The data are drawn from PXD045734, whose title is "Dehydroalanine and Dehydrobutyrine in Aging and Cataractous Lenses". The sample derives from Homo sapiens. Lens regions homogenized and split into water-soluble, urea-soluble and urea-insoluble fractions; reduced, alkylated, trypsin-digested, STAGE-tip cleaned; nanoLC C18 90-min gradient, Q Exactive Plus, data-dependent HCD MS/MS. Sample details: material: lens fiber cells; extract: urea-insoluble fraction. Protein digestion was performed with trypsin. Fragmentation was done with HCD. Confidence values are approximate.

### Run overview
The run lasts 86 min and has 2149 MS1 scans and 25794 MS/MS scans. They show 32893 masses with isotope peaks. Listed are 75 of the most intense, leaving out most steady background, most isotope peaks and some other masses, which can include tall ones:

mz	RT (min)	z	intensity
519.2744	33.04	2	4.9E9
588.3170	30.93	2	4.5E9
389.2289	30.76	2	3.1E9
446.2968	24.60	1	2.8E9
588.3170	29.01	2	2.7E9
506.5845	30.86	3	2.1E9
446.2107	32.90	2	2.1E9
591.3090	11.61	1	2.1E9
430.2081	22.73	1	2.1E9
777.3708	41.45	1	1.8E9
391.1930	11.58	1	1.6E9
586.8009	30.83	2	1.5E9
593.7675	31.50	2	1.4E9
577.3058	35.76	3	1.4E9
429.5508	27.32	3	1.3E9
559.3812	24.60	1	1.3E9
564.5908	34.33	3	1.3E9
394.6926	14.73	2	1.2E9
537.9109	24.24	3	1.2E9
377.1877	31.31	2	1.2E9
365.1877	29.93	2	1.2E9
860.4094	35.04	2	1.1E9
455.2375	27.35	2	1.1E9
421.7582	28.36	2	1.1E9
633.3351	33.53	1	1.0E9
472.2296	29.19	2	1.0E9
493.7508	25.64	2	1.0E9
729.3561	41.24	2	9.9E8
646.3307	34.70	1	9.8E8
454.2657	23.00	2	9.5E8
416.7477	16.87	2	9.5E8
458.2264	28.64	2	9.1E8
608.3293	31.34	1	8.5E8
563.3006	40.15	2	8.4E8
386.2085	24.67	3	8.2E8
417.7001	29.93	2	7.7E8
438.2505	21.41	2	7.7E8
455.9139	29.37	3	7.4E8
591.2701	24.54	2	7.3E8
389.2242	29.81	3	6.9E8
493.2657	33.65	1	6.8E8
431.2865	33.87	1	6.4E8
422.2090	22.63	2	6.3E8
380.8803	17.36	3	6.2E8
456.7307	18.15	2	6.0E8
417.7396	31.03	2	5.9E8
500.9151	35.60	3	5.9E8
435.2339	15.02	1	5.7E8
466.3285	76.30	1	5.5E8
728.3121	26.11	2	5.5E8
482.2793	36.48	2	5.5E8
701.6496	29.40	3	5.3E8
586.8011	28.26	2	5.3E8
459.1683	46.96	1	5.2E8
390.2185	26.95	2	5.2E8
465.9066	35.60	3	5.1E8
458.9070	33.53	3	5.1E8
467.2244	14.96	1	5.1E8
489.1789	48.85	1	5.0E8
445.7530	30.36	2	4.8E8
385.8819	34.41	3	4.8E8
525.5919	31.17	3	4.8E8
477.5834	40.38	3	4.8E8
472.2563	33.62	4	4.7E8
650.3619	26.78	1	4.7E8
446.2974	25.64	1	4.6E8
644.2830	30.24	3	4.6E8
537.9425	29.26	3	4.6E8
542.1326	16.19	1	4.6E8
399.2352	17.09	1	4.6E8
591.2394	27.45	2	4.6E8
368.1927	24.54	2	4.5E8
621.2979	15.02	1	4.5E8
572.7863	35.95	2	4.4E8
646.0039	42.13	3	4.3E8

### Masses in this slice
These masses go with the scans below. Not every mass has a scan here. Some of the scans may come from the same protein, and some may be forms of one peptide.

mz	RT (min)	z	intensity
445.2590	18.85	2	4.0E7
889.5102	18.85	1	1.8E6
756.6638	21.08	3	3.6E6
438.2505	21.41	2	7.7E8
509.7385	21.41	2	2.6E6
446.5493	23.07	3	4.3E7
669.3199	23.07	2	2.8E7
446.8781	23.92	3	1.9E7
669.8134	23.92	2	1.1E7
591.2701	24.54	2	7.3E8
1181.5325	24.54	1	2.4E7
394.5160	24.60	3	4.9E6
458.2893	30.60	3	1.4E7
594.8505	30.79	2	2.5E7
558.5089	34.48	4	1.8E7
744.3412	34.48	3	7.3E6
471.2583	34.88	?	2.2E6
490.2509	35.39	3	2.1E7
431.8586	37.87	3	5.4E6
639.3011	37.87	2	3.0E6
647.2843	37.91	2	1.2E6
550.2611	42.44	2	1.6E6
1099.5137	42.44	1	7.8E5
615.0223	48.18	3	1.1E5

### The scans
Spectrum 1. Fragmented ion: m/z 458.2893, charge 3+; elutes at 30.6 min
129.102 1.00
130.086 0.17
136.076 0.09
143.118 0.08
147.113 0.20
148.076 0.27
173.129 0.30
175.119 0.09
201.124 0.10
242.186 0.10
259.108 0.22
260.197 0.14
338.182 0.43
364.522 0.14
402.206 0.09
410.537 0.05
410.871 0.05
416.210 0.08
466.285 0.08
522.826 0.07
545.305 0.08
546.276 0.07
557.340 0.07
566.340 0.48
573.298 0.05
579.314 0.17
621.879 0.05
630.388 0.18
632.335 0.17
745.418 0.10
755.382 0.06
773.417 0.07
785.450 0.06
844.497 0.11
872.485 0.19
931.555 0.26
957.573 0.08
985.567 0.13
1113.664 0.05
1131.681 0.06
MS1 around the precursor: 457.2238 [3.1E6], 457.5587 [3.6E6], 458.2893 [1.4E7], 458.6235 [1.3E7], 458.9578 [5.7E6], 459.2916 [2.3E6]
Peptide candidates:
#1 LKSISERLSVLK (near certain)
Protein: Lens fiber major intrinsic protein (MIP, P30301)
Fragment annotation: {"129.102": "y(1)-H2O+", "130.086": "y(1)-NH3+", "147.113": "y(1)+", "242.186": "b(2)+", "260.197": "y(2)+", "466.285": "y(8)++", "522.826": "y(9)++", "557.340": "b(10)++", "566.340": "y(10)++", "621.879": "y(11)-NH3++", "630.388": "y(11)++", "931.555": "y(8)+", "1113.664": "b(10)+", "1131.681": "y(10)+"}

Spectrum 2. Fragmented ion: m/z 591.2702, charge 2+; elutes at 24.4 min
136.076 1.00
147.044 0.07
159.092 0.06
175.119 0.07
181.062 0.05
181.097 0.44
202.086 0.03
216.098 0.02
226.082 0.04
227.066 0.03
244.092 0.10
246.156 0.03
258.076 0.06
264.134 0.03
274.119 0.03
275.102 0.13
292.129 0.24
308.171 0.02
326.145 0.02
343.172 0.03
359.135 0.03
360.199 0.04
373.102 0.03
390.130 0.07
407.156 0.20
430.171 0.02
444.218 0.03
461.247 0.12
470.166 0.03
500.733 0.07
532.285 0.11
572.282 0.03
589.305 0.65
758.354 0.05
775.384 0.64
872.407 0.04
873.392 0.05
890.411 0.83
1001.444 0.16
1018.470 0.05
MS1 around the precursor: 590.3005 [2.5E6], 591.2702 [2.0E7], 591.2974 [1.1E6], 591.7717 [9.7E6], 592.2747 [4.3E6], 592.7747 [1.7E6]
Peptide candidates:
#1 YQDWGATNAR (near certain)
Protein: Gamma-crystallin D (CRYGD, P07320)
Fragment annotation: {"136.076": "Y immonium", "159.092": "W immonium", "175.119": "y(1)+", "216.098": "int. TN", "244.092": "int. QD", "246.156": "y(2)+", "264.134": "a(2)+", "274.119": "b(2)-H2O+", "275.102": "b(2)-NH3+", "292.129": "b(2)+", "343.172": "y(3)-NH3+", "359.135": "int. DWG", "360.199": "y(3)+", "390.130": "b(3)-NH3+", "407.156": "b(3)+", "430.171": "int. QDW", "444.218": "y(4)-NH3+", "461.247": "y(4)+", "500.733": "y(9)-H2O++", "532.285": "y(5)+", "572.282": "y(6)-NH3+", "589.305": "y(6)+", "758.354": "y(7)-NH3+", "775.384": "y(7)+", "872.407": "y(8)-H2O+", "873.392": "y(8)-NH3+", "890.411": "y(8)+", "1001.444": "y(9)-NH3+", "1018.470": "y(9)+"}

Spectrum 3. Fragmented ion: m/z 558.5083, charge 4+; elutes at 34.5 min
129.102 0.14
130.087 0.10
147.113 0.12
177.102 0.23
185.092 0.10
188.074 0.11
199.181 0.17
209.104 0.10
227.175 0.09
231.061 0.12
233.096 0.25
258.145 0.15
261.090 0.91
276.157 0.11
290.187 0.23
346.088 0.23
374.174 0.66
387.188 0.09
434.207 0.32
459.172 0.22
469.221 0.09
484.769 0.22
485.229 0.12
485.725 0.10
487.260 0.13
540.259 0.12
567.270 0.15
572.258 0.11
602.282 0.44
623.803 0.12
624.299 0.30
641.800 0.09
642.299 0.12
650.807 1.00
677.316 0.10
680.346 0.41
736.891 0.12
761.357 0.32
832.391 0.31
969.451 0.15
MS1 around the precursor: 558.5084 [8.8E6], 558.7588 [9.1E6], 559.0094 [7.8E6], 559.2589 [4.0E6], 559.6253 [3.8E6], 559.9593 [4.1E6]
Peptide candidates:
#1 MEIIDDDVPSFHAHGYQEK (near certain)
Protein: Beta-crystallin B2 (CRYBB2, P43320)
Fragment annotation: {"129.102": "y(1)-H2O+", "130.087": "y(1)-NH3+", "147.113": "y(1)+", "185.092": "int. PS", "199.181": "int. II-CO", "209.104": "int. HA", "227.175": "int. II", "231.061": "int. DD", "233.096": "a(2)+", "258.145": "y(2)-H2O+", "261.090": "b(2)+", "276.157": "y(2)+", "346.088": "int. DDD", "374.174": "b(3)+", "387.188": "y(3)-NH3+", "434.207": "y(11)+++", "459.172": "int. IDDD", "469.221": "int. PSFH", "485.229": "y(8)++", "487.260": "b(4)+", "540.259": "int. PSFHA", "567.270": "y(4)+", "602.282": "b(5)+", "624.299": "y(5)+", "641.800": "y(11)-H2O++", "642.299": "y(11)-NH3++", "650.807": "y(11)++", "677.316": "int. PSFHAH", "761.357": "y(6)+", "832.391": "y(7)+", "969.451": "y(8)+"}

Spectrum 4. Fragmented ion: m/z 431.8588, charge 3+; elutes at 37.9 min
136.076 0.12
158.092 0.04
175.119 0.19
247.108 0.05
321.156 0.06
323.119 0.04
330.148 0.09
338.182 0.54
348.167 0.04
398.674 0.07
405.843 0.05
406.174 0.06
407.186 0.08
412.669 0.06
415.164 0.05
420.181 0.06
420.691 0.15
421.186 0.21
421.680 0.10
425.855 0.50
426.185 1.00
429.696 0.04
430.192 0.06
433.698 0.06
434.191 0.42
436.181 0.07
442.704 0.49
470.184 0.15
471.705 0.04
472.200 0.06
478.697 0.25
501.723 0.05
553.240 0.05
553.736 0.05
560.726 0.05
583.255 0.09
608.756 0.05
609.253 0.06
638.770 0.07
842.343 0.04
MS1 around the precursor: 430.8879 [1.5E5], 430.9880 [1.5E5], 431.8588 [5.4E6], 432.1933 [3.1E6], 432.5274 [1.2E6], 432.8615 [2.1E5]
Peptide candidates:
#1 QYLLMPGDYR with a calcium ion in place of two protons (+37.947 Da); the site is not settled (very likely)
Protein: Gamma-crystallin D (CRYGD, P07320)
Fragment annotation: {"136.076": "Y immonium", "158.092": "y(1)-NH3+", "175.119": "y(1)+", "321.156": "y(2)-NH3+", "323.119": "y(5)++", "338.182": "y(2)+", "425.855": "prec-H2O+++", "426.185": "prec-NH3+++", "501.723": "y(8)++", "583.255": "y(9)++"}

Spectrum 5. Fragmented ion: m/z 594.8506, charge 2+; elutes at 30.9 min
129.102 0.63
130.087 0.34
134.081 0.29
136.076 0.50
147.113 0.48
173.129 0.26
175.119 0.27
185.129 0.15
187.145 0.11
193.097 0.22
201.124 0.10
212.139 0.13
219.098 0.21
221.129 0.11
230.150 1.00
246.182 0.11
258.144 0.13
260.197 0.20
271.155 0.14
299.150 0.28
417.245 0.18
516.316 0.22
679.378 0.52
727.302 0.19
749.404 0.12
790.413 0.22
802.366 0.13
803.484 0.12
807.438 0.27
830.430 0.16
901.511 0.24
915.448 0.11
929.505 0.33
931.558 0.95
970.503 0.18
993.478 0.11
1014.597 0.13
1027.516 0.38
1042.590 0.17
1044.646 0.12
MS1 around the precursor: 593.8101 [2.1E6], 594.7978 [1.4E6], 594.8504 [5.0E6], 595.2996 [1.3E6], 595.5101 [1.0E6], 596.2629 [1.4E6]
Relative to scan 1, this peptide measures about 184.16 Da lighter. Shared peaks include scan 1's y(1)+, y(2)+ and y(8)+. Moved by the same mass: that scan's b(10)+ to 929.505 (b(8)+ here).
Peptide candidates:
#1 [Carbamidomethyl]-SISERLSVLK (likely)
Protein: Lens fiber major intrinsic protein (MIP, P30301), if the peptide is right
Fragment annotation: {"129.102": "y(1)-H2O+", "130.087": "y(1)-NH3+", "147.113": "y(1)+", "230.150": "a(2)+", "258.144": "b(2)+", "260.197": "y(2)+", "830.430": "b(7)+", "901.511": "a(8)+", "929.505": "b(8)+", "931.558": "y(8)+", "1014.597": "a(9)+", "1042.590": "b(9)+", "1044.646": "y(9)+"}

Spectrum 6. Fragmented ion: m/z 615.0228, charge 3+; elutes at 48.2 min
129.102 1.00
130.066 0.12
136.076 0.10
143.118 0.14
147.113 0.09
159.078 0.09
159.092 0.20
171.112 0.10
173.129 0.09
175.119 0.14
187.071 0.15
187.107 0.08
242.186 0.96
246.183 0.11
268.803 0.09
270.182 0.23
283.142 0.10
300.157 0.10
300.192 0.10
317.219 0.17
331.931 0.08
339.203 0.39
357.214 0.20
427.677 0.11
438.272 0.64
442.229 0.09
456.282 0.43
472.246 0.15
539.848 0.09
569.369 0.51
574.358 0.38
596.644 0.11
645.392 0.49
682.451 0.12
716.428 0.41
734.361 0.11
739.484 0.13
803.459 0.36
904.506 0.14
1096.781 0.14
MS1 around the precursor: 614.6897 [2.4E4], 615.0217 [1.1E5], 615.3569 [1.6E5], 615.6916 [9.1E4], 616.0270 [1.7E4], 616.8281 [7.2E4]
Peptide candidates:
#1 [Carbamidomethyl]-VISVILGEATSAASAVAVK (likely)
Protein: Single-pass membrane and coiled-coil domain-containing protein 3 (SMCO3, A2RU48), if the peptide is right
Fragment annotation: {"129.102": "a(1)+", "143.118": "int. LG-CO", "147.113": "y(1)+", "159.078": "int. SA", "171.112": "int. LG", "187.071": "int. GE", "187.107": "int. SV", "242.186": "a(2)+", "246.183": "y(2)+", "270.182": "b(2)+", "300.157": "int. LGE", "300.192": "y(3)-NH3+", "317.219": "y(3)+", "339.203": "b(3)-H2O+", "357.214": "b(3)+", "438.272": "b(4)-H2O+", "456.282": "b(4)+", "569.369": "b(5)+", "574.358": "y(6)+", "645.392": "y(7)+", "682.451": "b(6)+", "716.428": "y(8)+", "739.484": "b(7)+", "803.459": "y(9)+", "904.506": "y(10)+"}

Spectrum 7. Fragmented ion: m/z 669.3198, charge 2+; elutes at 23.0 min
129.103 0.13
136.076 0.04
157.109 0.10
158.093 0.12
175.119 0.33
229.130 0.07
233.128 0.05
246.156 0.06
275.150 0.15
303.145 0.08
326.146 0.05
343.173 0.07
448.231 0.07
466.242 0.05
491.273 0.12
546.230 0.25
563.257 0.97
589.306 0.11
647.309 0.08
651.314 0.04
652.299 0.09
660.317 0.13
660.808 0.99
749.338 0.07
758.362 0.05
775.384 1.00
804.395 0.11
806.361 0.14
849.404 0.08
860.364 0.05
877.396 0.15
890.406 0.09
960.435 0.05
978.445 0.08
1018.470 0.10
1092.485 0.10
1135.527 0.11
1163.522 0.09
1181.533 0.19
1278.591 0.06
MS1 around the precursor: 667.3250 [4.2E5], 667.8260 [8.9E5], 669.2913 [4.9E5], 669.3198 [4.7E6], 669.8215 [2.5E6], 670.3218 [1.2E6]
Compared with scan 2, the neutral mass is about 156.10 Da heavier. Recurring here: that scan's y(1)+, y(2)+, y(6)+, y(7)+, y(8)+ and y(9)+. Shifted by that mass: scan 2's b(2)+ to 448.231 (b(3)+ here), b(3)+ to 563.257 (b(4)+ here).
Peptide candidates:
#1 RYQDWGATNAR (near certain)
Protein: Gamma-crystallin D (CRYGD, P07320)
Fragment annotation: {"136.076": "Y immonium", "157.109": "y(1)-H2O+", "158.093": "y(1)-NH3+", "175.119": "y(1)+", "229.130": "y(2)-NH3+", "246.156": "y(2)+", "303.145": "b(2)-NH3+", "343.173": "y(3)-NH3+", "448.231": "b(3)+", "546.230": "b(4)-NH3+", "563.257": "b(4)+", "589.306": "y(6)+", "660.317": "prec-H2O++", "660.808": "prec-NH3++", "749.338": "b(5)+", "758.362": "y(7)-NH3+", "775.384": "y(7)+", "806.361": "b(6)+", "849.404": "a(7)+", "860.364": "b(7)-NH3+", "877.396": "b(7)+", "890.406": "y(8)+", "960.435": "b(8)-H2O+", "978.445": "b(8)+", "1018.470": "y(9)+", "1092.485": "b(9)+", "1135.527": "a(10)+", "1163.522": "b(10)+", "1181.533": "y(10)+"}

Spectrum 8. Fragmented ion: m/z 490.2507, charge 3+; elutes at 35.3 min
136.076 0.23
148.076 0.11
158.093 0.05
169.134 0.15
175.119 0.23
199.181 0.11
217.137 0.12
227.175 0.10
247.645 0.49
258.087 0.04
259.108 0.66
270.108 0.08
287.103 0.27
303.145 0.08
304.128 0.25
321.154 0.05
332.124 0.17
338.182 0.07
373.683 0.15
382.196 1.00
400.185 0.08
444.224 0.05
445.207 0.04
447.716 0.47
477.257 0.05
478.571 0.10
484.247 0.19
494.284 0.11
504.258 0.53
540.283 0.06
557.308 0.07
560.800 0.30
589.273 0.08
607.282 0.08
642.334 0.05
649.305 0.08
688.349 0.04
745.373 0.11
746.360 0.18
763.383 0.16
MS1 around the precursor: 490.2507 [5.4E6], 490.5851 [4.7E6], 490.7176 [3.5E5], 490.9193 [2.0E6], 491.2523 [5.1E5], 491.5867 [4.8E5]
Peptide candidates:
#1 [Carbamidomethyl]-QYLLMPGDYRR (toss-up)
Protein: Gamma-crystallin D (CRYGD, P07320), if the peptide is right
Fragment annotation: {"136.076": "Y immonium", "158.093": "a(1)+", "175.119": "y(1)+", "199.181": "int. LL-CO", "227.175": "int. LL", "247.645": "y(3)++", "270.108": "int. PGD", "321.154": "a(2)+", "332.124": "b(2)-NH3+", "373.683": "y(6)-NH3++", "382.196": "y(6)++", "444.224": "b(3)-H2O+", "445.207": "b(3)-NH3+", "447.716": "y(7)++", "477.257": "y(3)-NH3+", "484.247": "prec-H2O+++", "494.284": "y(3)+", "504.258": "y(8)++", "557.308": "b(4)-H2O+", "560.800": "y(9)++", "589.273": "int. PGDYR", "642.334": "y(10)++", "649.305": "y(5)-NH3+", "688.349": "b(5)-H2O+", "745.373": "y(6)-H2O+", "746.360": "y(6)-NH3+", "763.383": "y(6)+"}

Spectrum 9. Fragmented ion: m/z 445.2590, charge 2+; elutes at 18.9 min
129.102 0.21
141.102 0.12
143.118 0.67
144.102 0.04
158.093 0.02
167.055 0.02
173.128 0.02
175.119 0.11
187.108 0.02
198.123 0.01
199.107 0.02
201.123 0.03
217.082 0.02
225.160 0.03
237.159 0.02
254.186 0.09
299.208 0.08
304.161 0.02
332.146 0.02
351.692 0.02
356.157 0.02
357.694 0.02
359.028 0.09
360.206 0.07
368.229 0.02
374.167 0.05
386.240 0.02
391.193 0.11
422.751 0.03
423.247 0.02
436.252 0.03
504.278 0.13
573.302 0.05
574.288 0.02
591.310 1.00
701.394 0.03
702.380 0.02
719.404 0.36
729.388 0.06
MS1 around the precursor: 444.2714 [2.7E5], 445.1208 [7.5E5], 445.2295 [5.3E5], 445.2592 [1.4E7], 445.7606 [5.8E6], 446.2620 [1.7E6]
Peptide candidates:
#1 [Carbamidomethyl]-LKSISER (very likely)
Protein: Lens fiber major intrinsic protein (MIP, P30301)
Fragment annotation: {"143.118": "a(1)+", "158.093": "y(1)-NH3+", "173.128": "int. SI-CO", "175.119": "y(1)+", "201.123": "int. SI", "217.082": "int. SE", "299.208": "b(2)+", "304.161": "y(2)+", "351.692": "y(6)-NH3++", "360.206": "y(6)++", "368.229": "b(3)-H2O+", "374.167": "y(3)-NH3+", "386.240": "b(3)+", "391.193": "y(3)+", "436.252": "prec-H2O++", "504.278": "y(4)+", "573.302": "y(5)-H2O+", "574.288": "y(5)-NH3+", "591.310": "y(5)+", "701.394": "y(6)-H2O+", "702.380": "y(6)-NH3+", "719.404": "y(6)+"}

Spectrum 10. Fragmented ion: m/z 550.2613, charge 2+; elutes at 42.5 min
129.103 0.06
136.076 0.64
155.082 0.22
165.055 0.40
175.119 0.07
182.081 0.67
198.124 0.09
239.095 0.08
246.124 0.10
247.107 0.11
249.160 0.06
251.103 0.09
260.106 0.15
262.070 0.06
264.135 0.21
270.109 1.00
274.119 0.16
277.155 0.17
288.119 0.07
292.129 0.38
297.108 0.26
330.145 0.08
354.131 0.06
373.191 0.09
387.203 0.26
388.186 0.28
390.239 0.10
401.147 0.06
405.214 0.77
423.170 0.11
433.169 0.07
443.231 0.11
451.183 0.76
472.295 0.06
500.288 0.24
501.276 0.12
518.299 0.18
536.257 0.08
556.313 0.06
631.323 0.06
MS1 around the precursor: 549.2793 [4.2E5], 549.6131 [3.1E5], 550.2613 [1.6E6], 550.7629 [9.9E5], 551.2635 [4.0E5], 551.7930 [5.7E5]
Peptide candidates:
#1 QYLLMPGDY (near certain)
Protein: Gamma-crystallin D (CRYGD, P07320)
Fragment annotation: {"136.076": "Y immonium", "155.082": "int. PG", "182.081": "y(1)+", "249.160": "int. YL-CO", "264.135": "a(2)+", "270.109": "int. PGD", "274.119": "b(2)-H2O+", "277.155": "int. YL", "292.129": "b(2)+", "297.108": "y(2)+", "354.131": "y(3)+", "387.203": "b(3)-H2O+", "388.186": "b(3)-NH3+", "390.239": "int. YLL", "401.147": "int. MPGD", "405.214": "b(3)+", "433.169": "y(4)-H2O+", "451.183": "y(4)+", "500.288": "b(4)-H2O+", "501.276": "b(4)-NH3+", "518.299": "b(4)+", "631.323": "b(5)-H2O+"}

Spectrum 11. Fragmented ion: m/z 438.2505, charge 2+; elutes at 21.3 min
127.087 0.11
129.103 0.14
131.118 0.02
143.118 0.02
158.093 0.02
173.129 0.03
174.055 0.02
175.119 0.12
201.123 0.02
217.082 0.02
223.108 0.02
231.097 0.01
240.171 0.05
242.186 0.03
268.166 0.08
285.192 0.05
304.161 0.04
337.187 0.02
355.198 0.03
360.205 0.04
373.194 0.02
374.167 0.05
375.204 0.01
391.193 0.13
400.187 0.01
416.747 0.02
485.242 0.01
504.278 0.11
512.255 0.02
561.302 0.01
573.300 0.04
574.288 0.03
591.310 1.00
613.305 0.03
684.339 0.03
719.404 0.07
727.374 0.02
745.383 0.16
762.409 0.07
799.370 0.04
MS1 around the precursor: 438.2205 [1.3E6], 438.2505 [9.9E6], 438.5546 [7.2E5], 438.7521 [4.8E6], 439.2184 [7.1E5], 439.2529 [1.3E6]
Relative to scan 9, this peptide measures about 14.02 Da lighter. Recurring here: scan 9's y(1)+, y(2)+, y(3)+, y(4)+, y(5)+, y(6)+ and y(6)++. Moved by the same mass: scan 9's b(2)+ to 285.192.
Peptide candidates:
#1 [Carbamyl]-LKSISER (toss-up)
#2 LK[Carbamyl]SISER (toss-up)
Too few site-determining ions to place the modification firmly.
Protein: Lens fiber major intrinsic protein (MIP, P30301)
Fragment annotation for the leading candidate: {"129.103": "a(1)+", "158.093": "y(1)-NH3+", "173.129": "int. SI-CO", "175.119": "y(1)+", "201.123": "int. SI", "217.082": "int. SE", "268.166": "b(2)-NH3+", "285.192": "b(2)+", "304.161": "y(2)+", "355.198": "b(3)-NH3+", "360.205": "y(6)++", "374.167": "y(3)-NH3+", "391.193": "y(3)+", "504.278": "y(4)+", "573.300": "y(5)-H2O+", "574.288": "y(5)-NH3+", "591.310": "y(5)+", "719.404": "y(6)+"}

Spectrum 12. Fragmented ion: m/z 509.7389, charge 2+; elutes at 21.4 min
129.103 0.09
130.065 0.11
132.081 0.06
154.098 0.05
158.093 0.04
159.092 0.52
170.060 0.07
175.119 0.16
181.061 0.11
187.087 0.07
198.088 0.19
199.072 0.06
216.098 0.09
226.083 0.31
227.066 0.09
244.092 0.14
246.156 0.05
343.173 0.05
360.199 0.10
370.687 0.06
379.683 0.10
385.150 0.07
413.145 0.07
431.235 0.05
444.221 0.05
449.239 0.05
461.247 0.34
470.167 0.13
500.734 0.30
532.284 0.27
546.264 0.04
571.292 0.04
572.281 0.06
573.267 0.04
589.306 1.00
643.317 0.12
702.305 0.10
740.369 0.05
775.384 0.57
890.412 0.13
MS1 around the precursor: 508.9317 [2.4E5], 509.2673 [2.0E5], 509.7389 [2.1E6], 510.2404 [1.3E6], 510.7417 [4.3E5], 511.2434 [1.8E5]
Compared with scan 2, this peptide measures about 163.06 Da lighter. Shared peaks include scan 2's y(1)+, y(2)+, y(3)+, y(4)+, y(5)+, y(6)+, y(7)+ and y(8)+. Moved by the same mass: scan 2's b(3)+ to 244.092 (b(2)+ here).
Peptide candidates:
#1 QDWGATNAR (near certain)
Protein: Gamma-crystallin D (CRYGD, P07320)
Fragment annotation: {"158.093": "y(1)-NH3+", "159.092": "W immonium", "175.119": "y(1)+", "216.098": "a(2)+", "226.083": "b(2)-H2O+", "227.066": "b(2)-NH3+", "244.092": "b(2)+", "246.156": "y(2)+", "343.173": "y(3)-NH3+", "360.199": "y(3)+", "379.683": "y(7)-NH3++", "413.145": "b(3)-NH3+", "444.221": "y(4)-NH3+", "461.247": "y(4)+", "470.167": "b(4)-NH3+", "500.734": "prec-H2O++", "532.284": "y(5)+", "571.292": "y(6)-H2O+", "572.281": "y(6)-NH3+", "589.306": "y(6)+", "775.384": "y(7)+", "890.412": "y(8)+"}

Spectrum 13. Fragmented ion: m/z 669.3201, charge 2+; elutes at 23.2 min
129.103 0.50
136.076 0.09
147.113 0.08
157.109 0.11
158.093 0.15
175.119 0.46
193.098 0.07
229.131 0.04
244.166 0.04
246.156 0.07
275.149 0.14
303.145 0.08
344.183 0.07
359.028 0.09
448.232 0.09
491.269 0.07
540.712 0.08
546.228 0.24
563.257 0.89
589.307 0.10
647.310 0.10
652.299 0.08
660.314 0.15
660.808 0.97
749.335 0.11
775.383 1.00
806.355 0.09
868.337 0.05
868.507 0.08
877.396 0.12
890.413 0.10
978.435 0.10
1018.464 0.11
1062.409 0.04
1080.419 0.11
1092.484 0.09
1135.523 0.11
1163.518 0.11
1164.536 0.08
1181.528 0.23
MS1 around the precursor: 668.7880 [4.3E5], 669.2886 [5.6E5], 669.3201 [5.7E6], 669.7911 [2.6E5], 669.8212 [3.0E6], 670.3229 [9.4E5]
The same precursor as scan 7 and at about the same time. Shared peaks include scan 7's b(10)+, y(1)+, y(2)+, y(6)+, y(7)+, y(8)+, y(9)+ and y(10)+.
Peptide candidates:
#1 RYQDWGATNAR (near certain)
Protein: Gamma-crystallin D (CRYGD, P07320)
Fragment annotation: {"136.076": "Y immonium", "157.109": "y(1)-H2O+", "158.093": "y(1)-NH3+", "175.119": "y(1)+", "229.131": "y(2)-NH3+", "246.156": "y(2)+", "303.145": "b(2)-NH3+", "448.232": "b(3)+", "546.228": "b(4)-NH3+", "563.257": "b(4)+", "589.307": "y(6)+", "660.314": "prec-H2O++", "660.808": "prec-NH3++", "749.335": "b(5)+", "775.383": "y(7)+", "806.355": "b(6)+", "877.396": "b(7)+", "890.413": "y(8)+", "978.435": "b(8)+", "1018.464": "y(9)+", "1092.484": "b(9)+", "1135.523": "a(10)+", "1163.518": "b(10)+", "1181.528": "y(10)+"}

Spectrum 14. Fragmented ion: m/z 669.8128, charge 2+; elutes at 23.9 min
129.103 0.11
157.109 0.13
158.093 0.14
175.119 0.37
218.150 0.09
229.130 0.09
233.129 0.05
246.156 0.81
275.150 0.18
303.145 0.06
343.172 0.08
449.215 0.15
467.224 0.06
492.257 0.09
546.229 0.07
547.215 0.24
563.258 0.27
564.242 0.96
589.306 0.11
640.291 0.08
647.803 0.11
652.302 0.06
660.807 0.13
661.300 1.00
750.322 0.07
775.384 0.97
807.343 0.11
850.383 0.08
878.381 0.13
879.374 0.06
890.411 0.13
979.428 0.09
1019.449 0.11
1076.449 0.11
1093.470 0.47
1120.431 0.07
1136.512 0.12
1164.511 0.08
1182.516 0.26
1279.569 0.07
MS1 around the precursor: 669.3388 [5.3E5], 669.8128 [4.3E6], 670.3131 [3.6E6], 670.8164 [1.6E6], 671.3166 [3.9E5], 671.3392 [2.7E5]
Relative to scan 13, this peptide measures about 0.99 Da heavier. Recurring here: scan 13's y(1)+, y(2)+, y(6)+, y(7)+ and y(8)+. Shifted by that mass: that scan's b(3)+ to 449.215, b(4)+ to 564.242, b(5)+ to 750.322, b(6)+ to 807.343, b(7)+ to 878.381.
Peptide candidates:
#1 RYQ[Deamidated]DWGATNAR (near certain)
Protein: Gamma-crystallin D (CRYGD, P07320)
Fragment annotation: {"157.109": "y(1)-H2O+", "158.093": "y(1)-NH3+", "175.119": "y(1)+", "229.130": "y(2)-NH3+", "246.156": "y(2)+", "303.145": "b(2)-NH3+", "343.172": "y(3)-NH3+", "449.215": "b(3)+", "546.229": "b(4)-H2O+", "547.215": "b(4)-NH3+", "564.242": "b(4)+", "589.306": "y(6)+", "660.807": "prec-H2O++", "661.300": "prec-NH3++", "750.322": "b(5)+", "775.384": "y(7)+", "807.343": "b(6)+", "850.383": "a(7)+", "878.381": "b(7)+", "890.411": "y(8)+", "979.428": "b(8)+", "1019.449": "y(9)+", "1076.449": "b(9)-NH3+", "1093.470": "b(9)+", "1136.512": "a(10)+", "1164.511": "b(10)+", "1182.516": "y(10)+"}

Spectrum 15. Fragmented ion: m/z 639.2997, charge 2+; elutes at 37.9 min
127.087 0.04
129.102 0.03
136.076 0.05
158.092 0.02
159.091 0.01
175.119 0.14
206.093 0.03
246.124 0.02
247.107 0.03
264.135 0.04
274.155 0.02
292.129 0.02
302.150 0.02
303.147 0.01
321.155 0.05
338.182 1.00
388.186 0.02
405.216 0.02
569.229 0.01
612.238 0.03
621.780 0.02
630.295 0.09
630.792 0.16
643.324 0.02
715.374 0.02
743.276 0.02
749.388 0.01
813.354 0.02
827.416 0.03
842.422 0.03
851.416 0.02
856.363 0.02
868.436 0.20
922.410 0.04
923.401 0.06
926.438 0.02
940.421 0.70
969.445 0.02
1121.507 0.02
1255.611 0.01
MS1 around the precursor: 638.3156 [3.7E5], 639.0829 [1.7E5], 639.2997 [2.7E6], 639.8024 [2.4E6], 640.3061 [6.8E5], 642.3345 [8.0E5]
Peptide candidates:
#1 QYLLMPGDYR, carrying a sodium ion in place of a proton (+21.982 Da) at an undetermined site (long shot)
Protein: Gamma-crystallin D (CRYGD, P07320), if the peptide is right
Fragment annotation: {"136.076": "Y immonium", "158.092": "y(1)-NH3+", "175.119": "y(1)+", "264.135": "a(2)+", "292.129": "b(2)+", "321.155": "y(2)-NH3+", "338.182": "y(2)+", "388.186": "b(3)-NH3+", "405.216": "b(3)+", "612.238": "y(5)-NH3+", "630.295": "prec-H2O++", "630.792": "prec-NH3++", "743.276": "y(6)-NH3+", "856.363": "y(7)-NH3+", "922.410": "b(8)-H2O+", "923.401": "b(8)-NH3+", "940.421": "b(8)+", "969.445": "y(8)-NH3+"}

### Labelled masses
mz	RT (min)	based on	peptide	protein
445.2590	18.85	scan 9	[Carbamidomethyl]-LKSISER	MIP
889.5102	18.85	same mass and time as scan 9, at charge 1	[Carbamidomethyl]-LKSISER	MIP
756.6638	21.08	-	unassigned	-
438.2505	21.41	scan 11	[Carbamyl]-LKSISER (site uncertain)	MIP
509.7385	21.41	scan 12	QDWGATNAR	CRYGD
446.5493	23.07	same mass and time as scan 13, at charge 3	RYQDWGATNAR	CRYGD
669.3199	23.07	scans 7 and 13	RYQDWGATNAR	CRYGD
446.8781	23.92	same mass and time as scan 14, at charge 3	RYQ[Deamidated]DWGATNAR	CRYGD
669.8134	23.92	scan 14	RYQ[Deamidated]DWGATNAR	CRYGD
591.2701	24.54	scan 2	YQDWGATNAR	CRYGD
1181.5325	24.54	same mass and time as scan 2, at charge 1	YQDWGATNAR	CRYGD
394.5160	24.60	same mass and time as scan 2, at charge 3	YQDWGATNAR	CRYGD
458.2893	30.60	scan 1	LKSISERLSVLK	MIP
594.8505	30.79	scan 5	[Carbamidomethyl]-SISERLSVLK (uncertain)	MIP, if the peptide is right
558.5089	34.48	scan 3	MEIIDDDVPSFHAHGYQEK	CRYBB2
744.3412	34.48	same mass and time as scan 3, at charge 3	MEIIDDDVPSFHAHGYQEK	CRYBB2
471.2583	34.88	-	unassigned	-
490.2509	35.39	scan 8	[Carbamidomethyl]-QYLLMPGDYRR (uncertain)	CRYGD, if the peptide is right
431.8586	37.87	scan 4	QYLLMPGDYR with a calcium ion in place of two protons (+37.947 Da); the site is not settled	CRYGD
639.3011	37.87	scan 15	QYLLMPGDYR plus a sodium ion in place of a proton (+21.982 Da), site not determined (only a guess)	CRYGD, if the peptide is right
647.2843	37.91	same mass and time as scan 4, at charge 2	QYLLMPGDYR + a calcium ion in place of two protons (+37.947 Da) (site open)	CRYGD
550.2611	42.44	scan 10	QYLLMPGDY	CRYGD
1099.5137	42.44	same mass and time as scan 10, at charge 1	QYLLMPGDY	CRYGD
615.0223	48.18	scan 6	[Carbamidomethyl]-VISVILGEATSAASAVAVK (uncertain)	SMCO3, if the peptide is right

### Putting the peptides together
- Scans 1, 9 and 11: 2 peptides of Lens fiber major intrinsic protein (MIP, P30301). These scans cover residues 227-238 of its 263 residues. Scan 5 may belong here too.
- Scans 2, 4, 7, 10, 12, 13 and 14: 5 peptides of Gamma-crystallin D (CRYGD, P07320). These scans cover residues 143-163 of its 174 residues. Scans 8 and 15 may belong here too.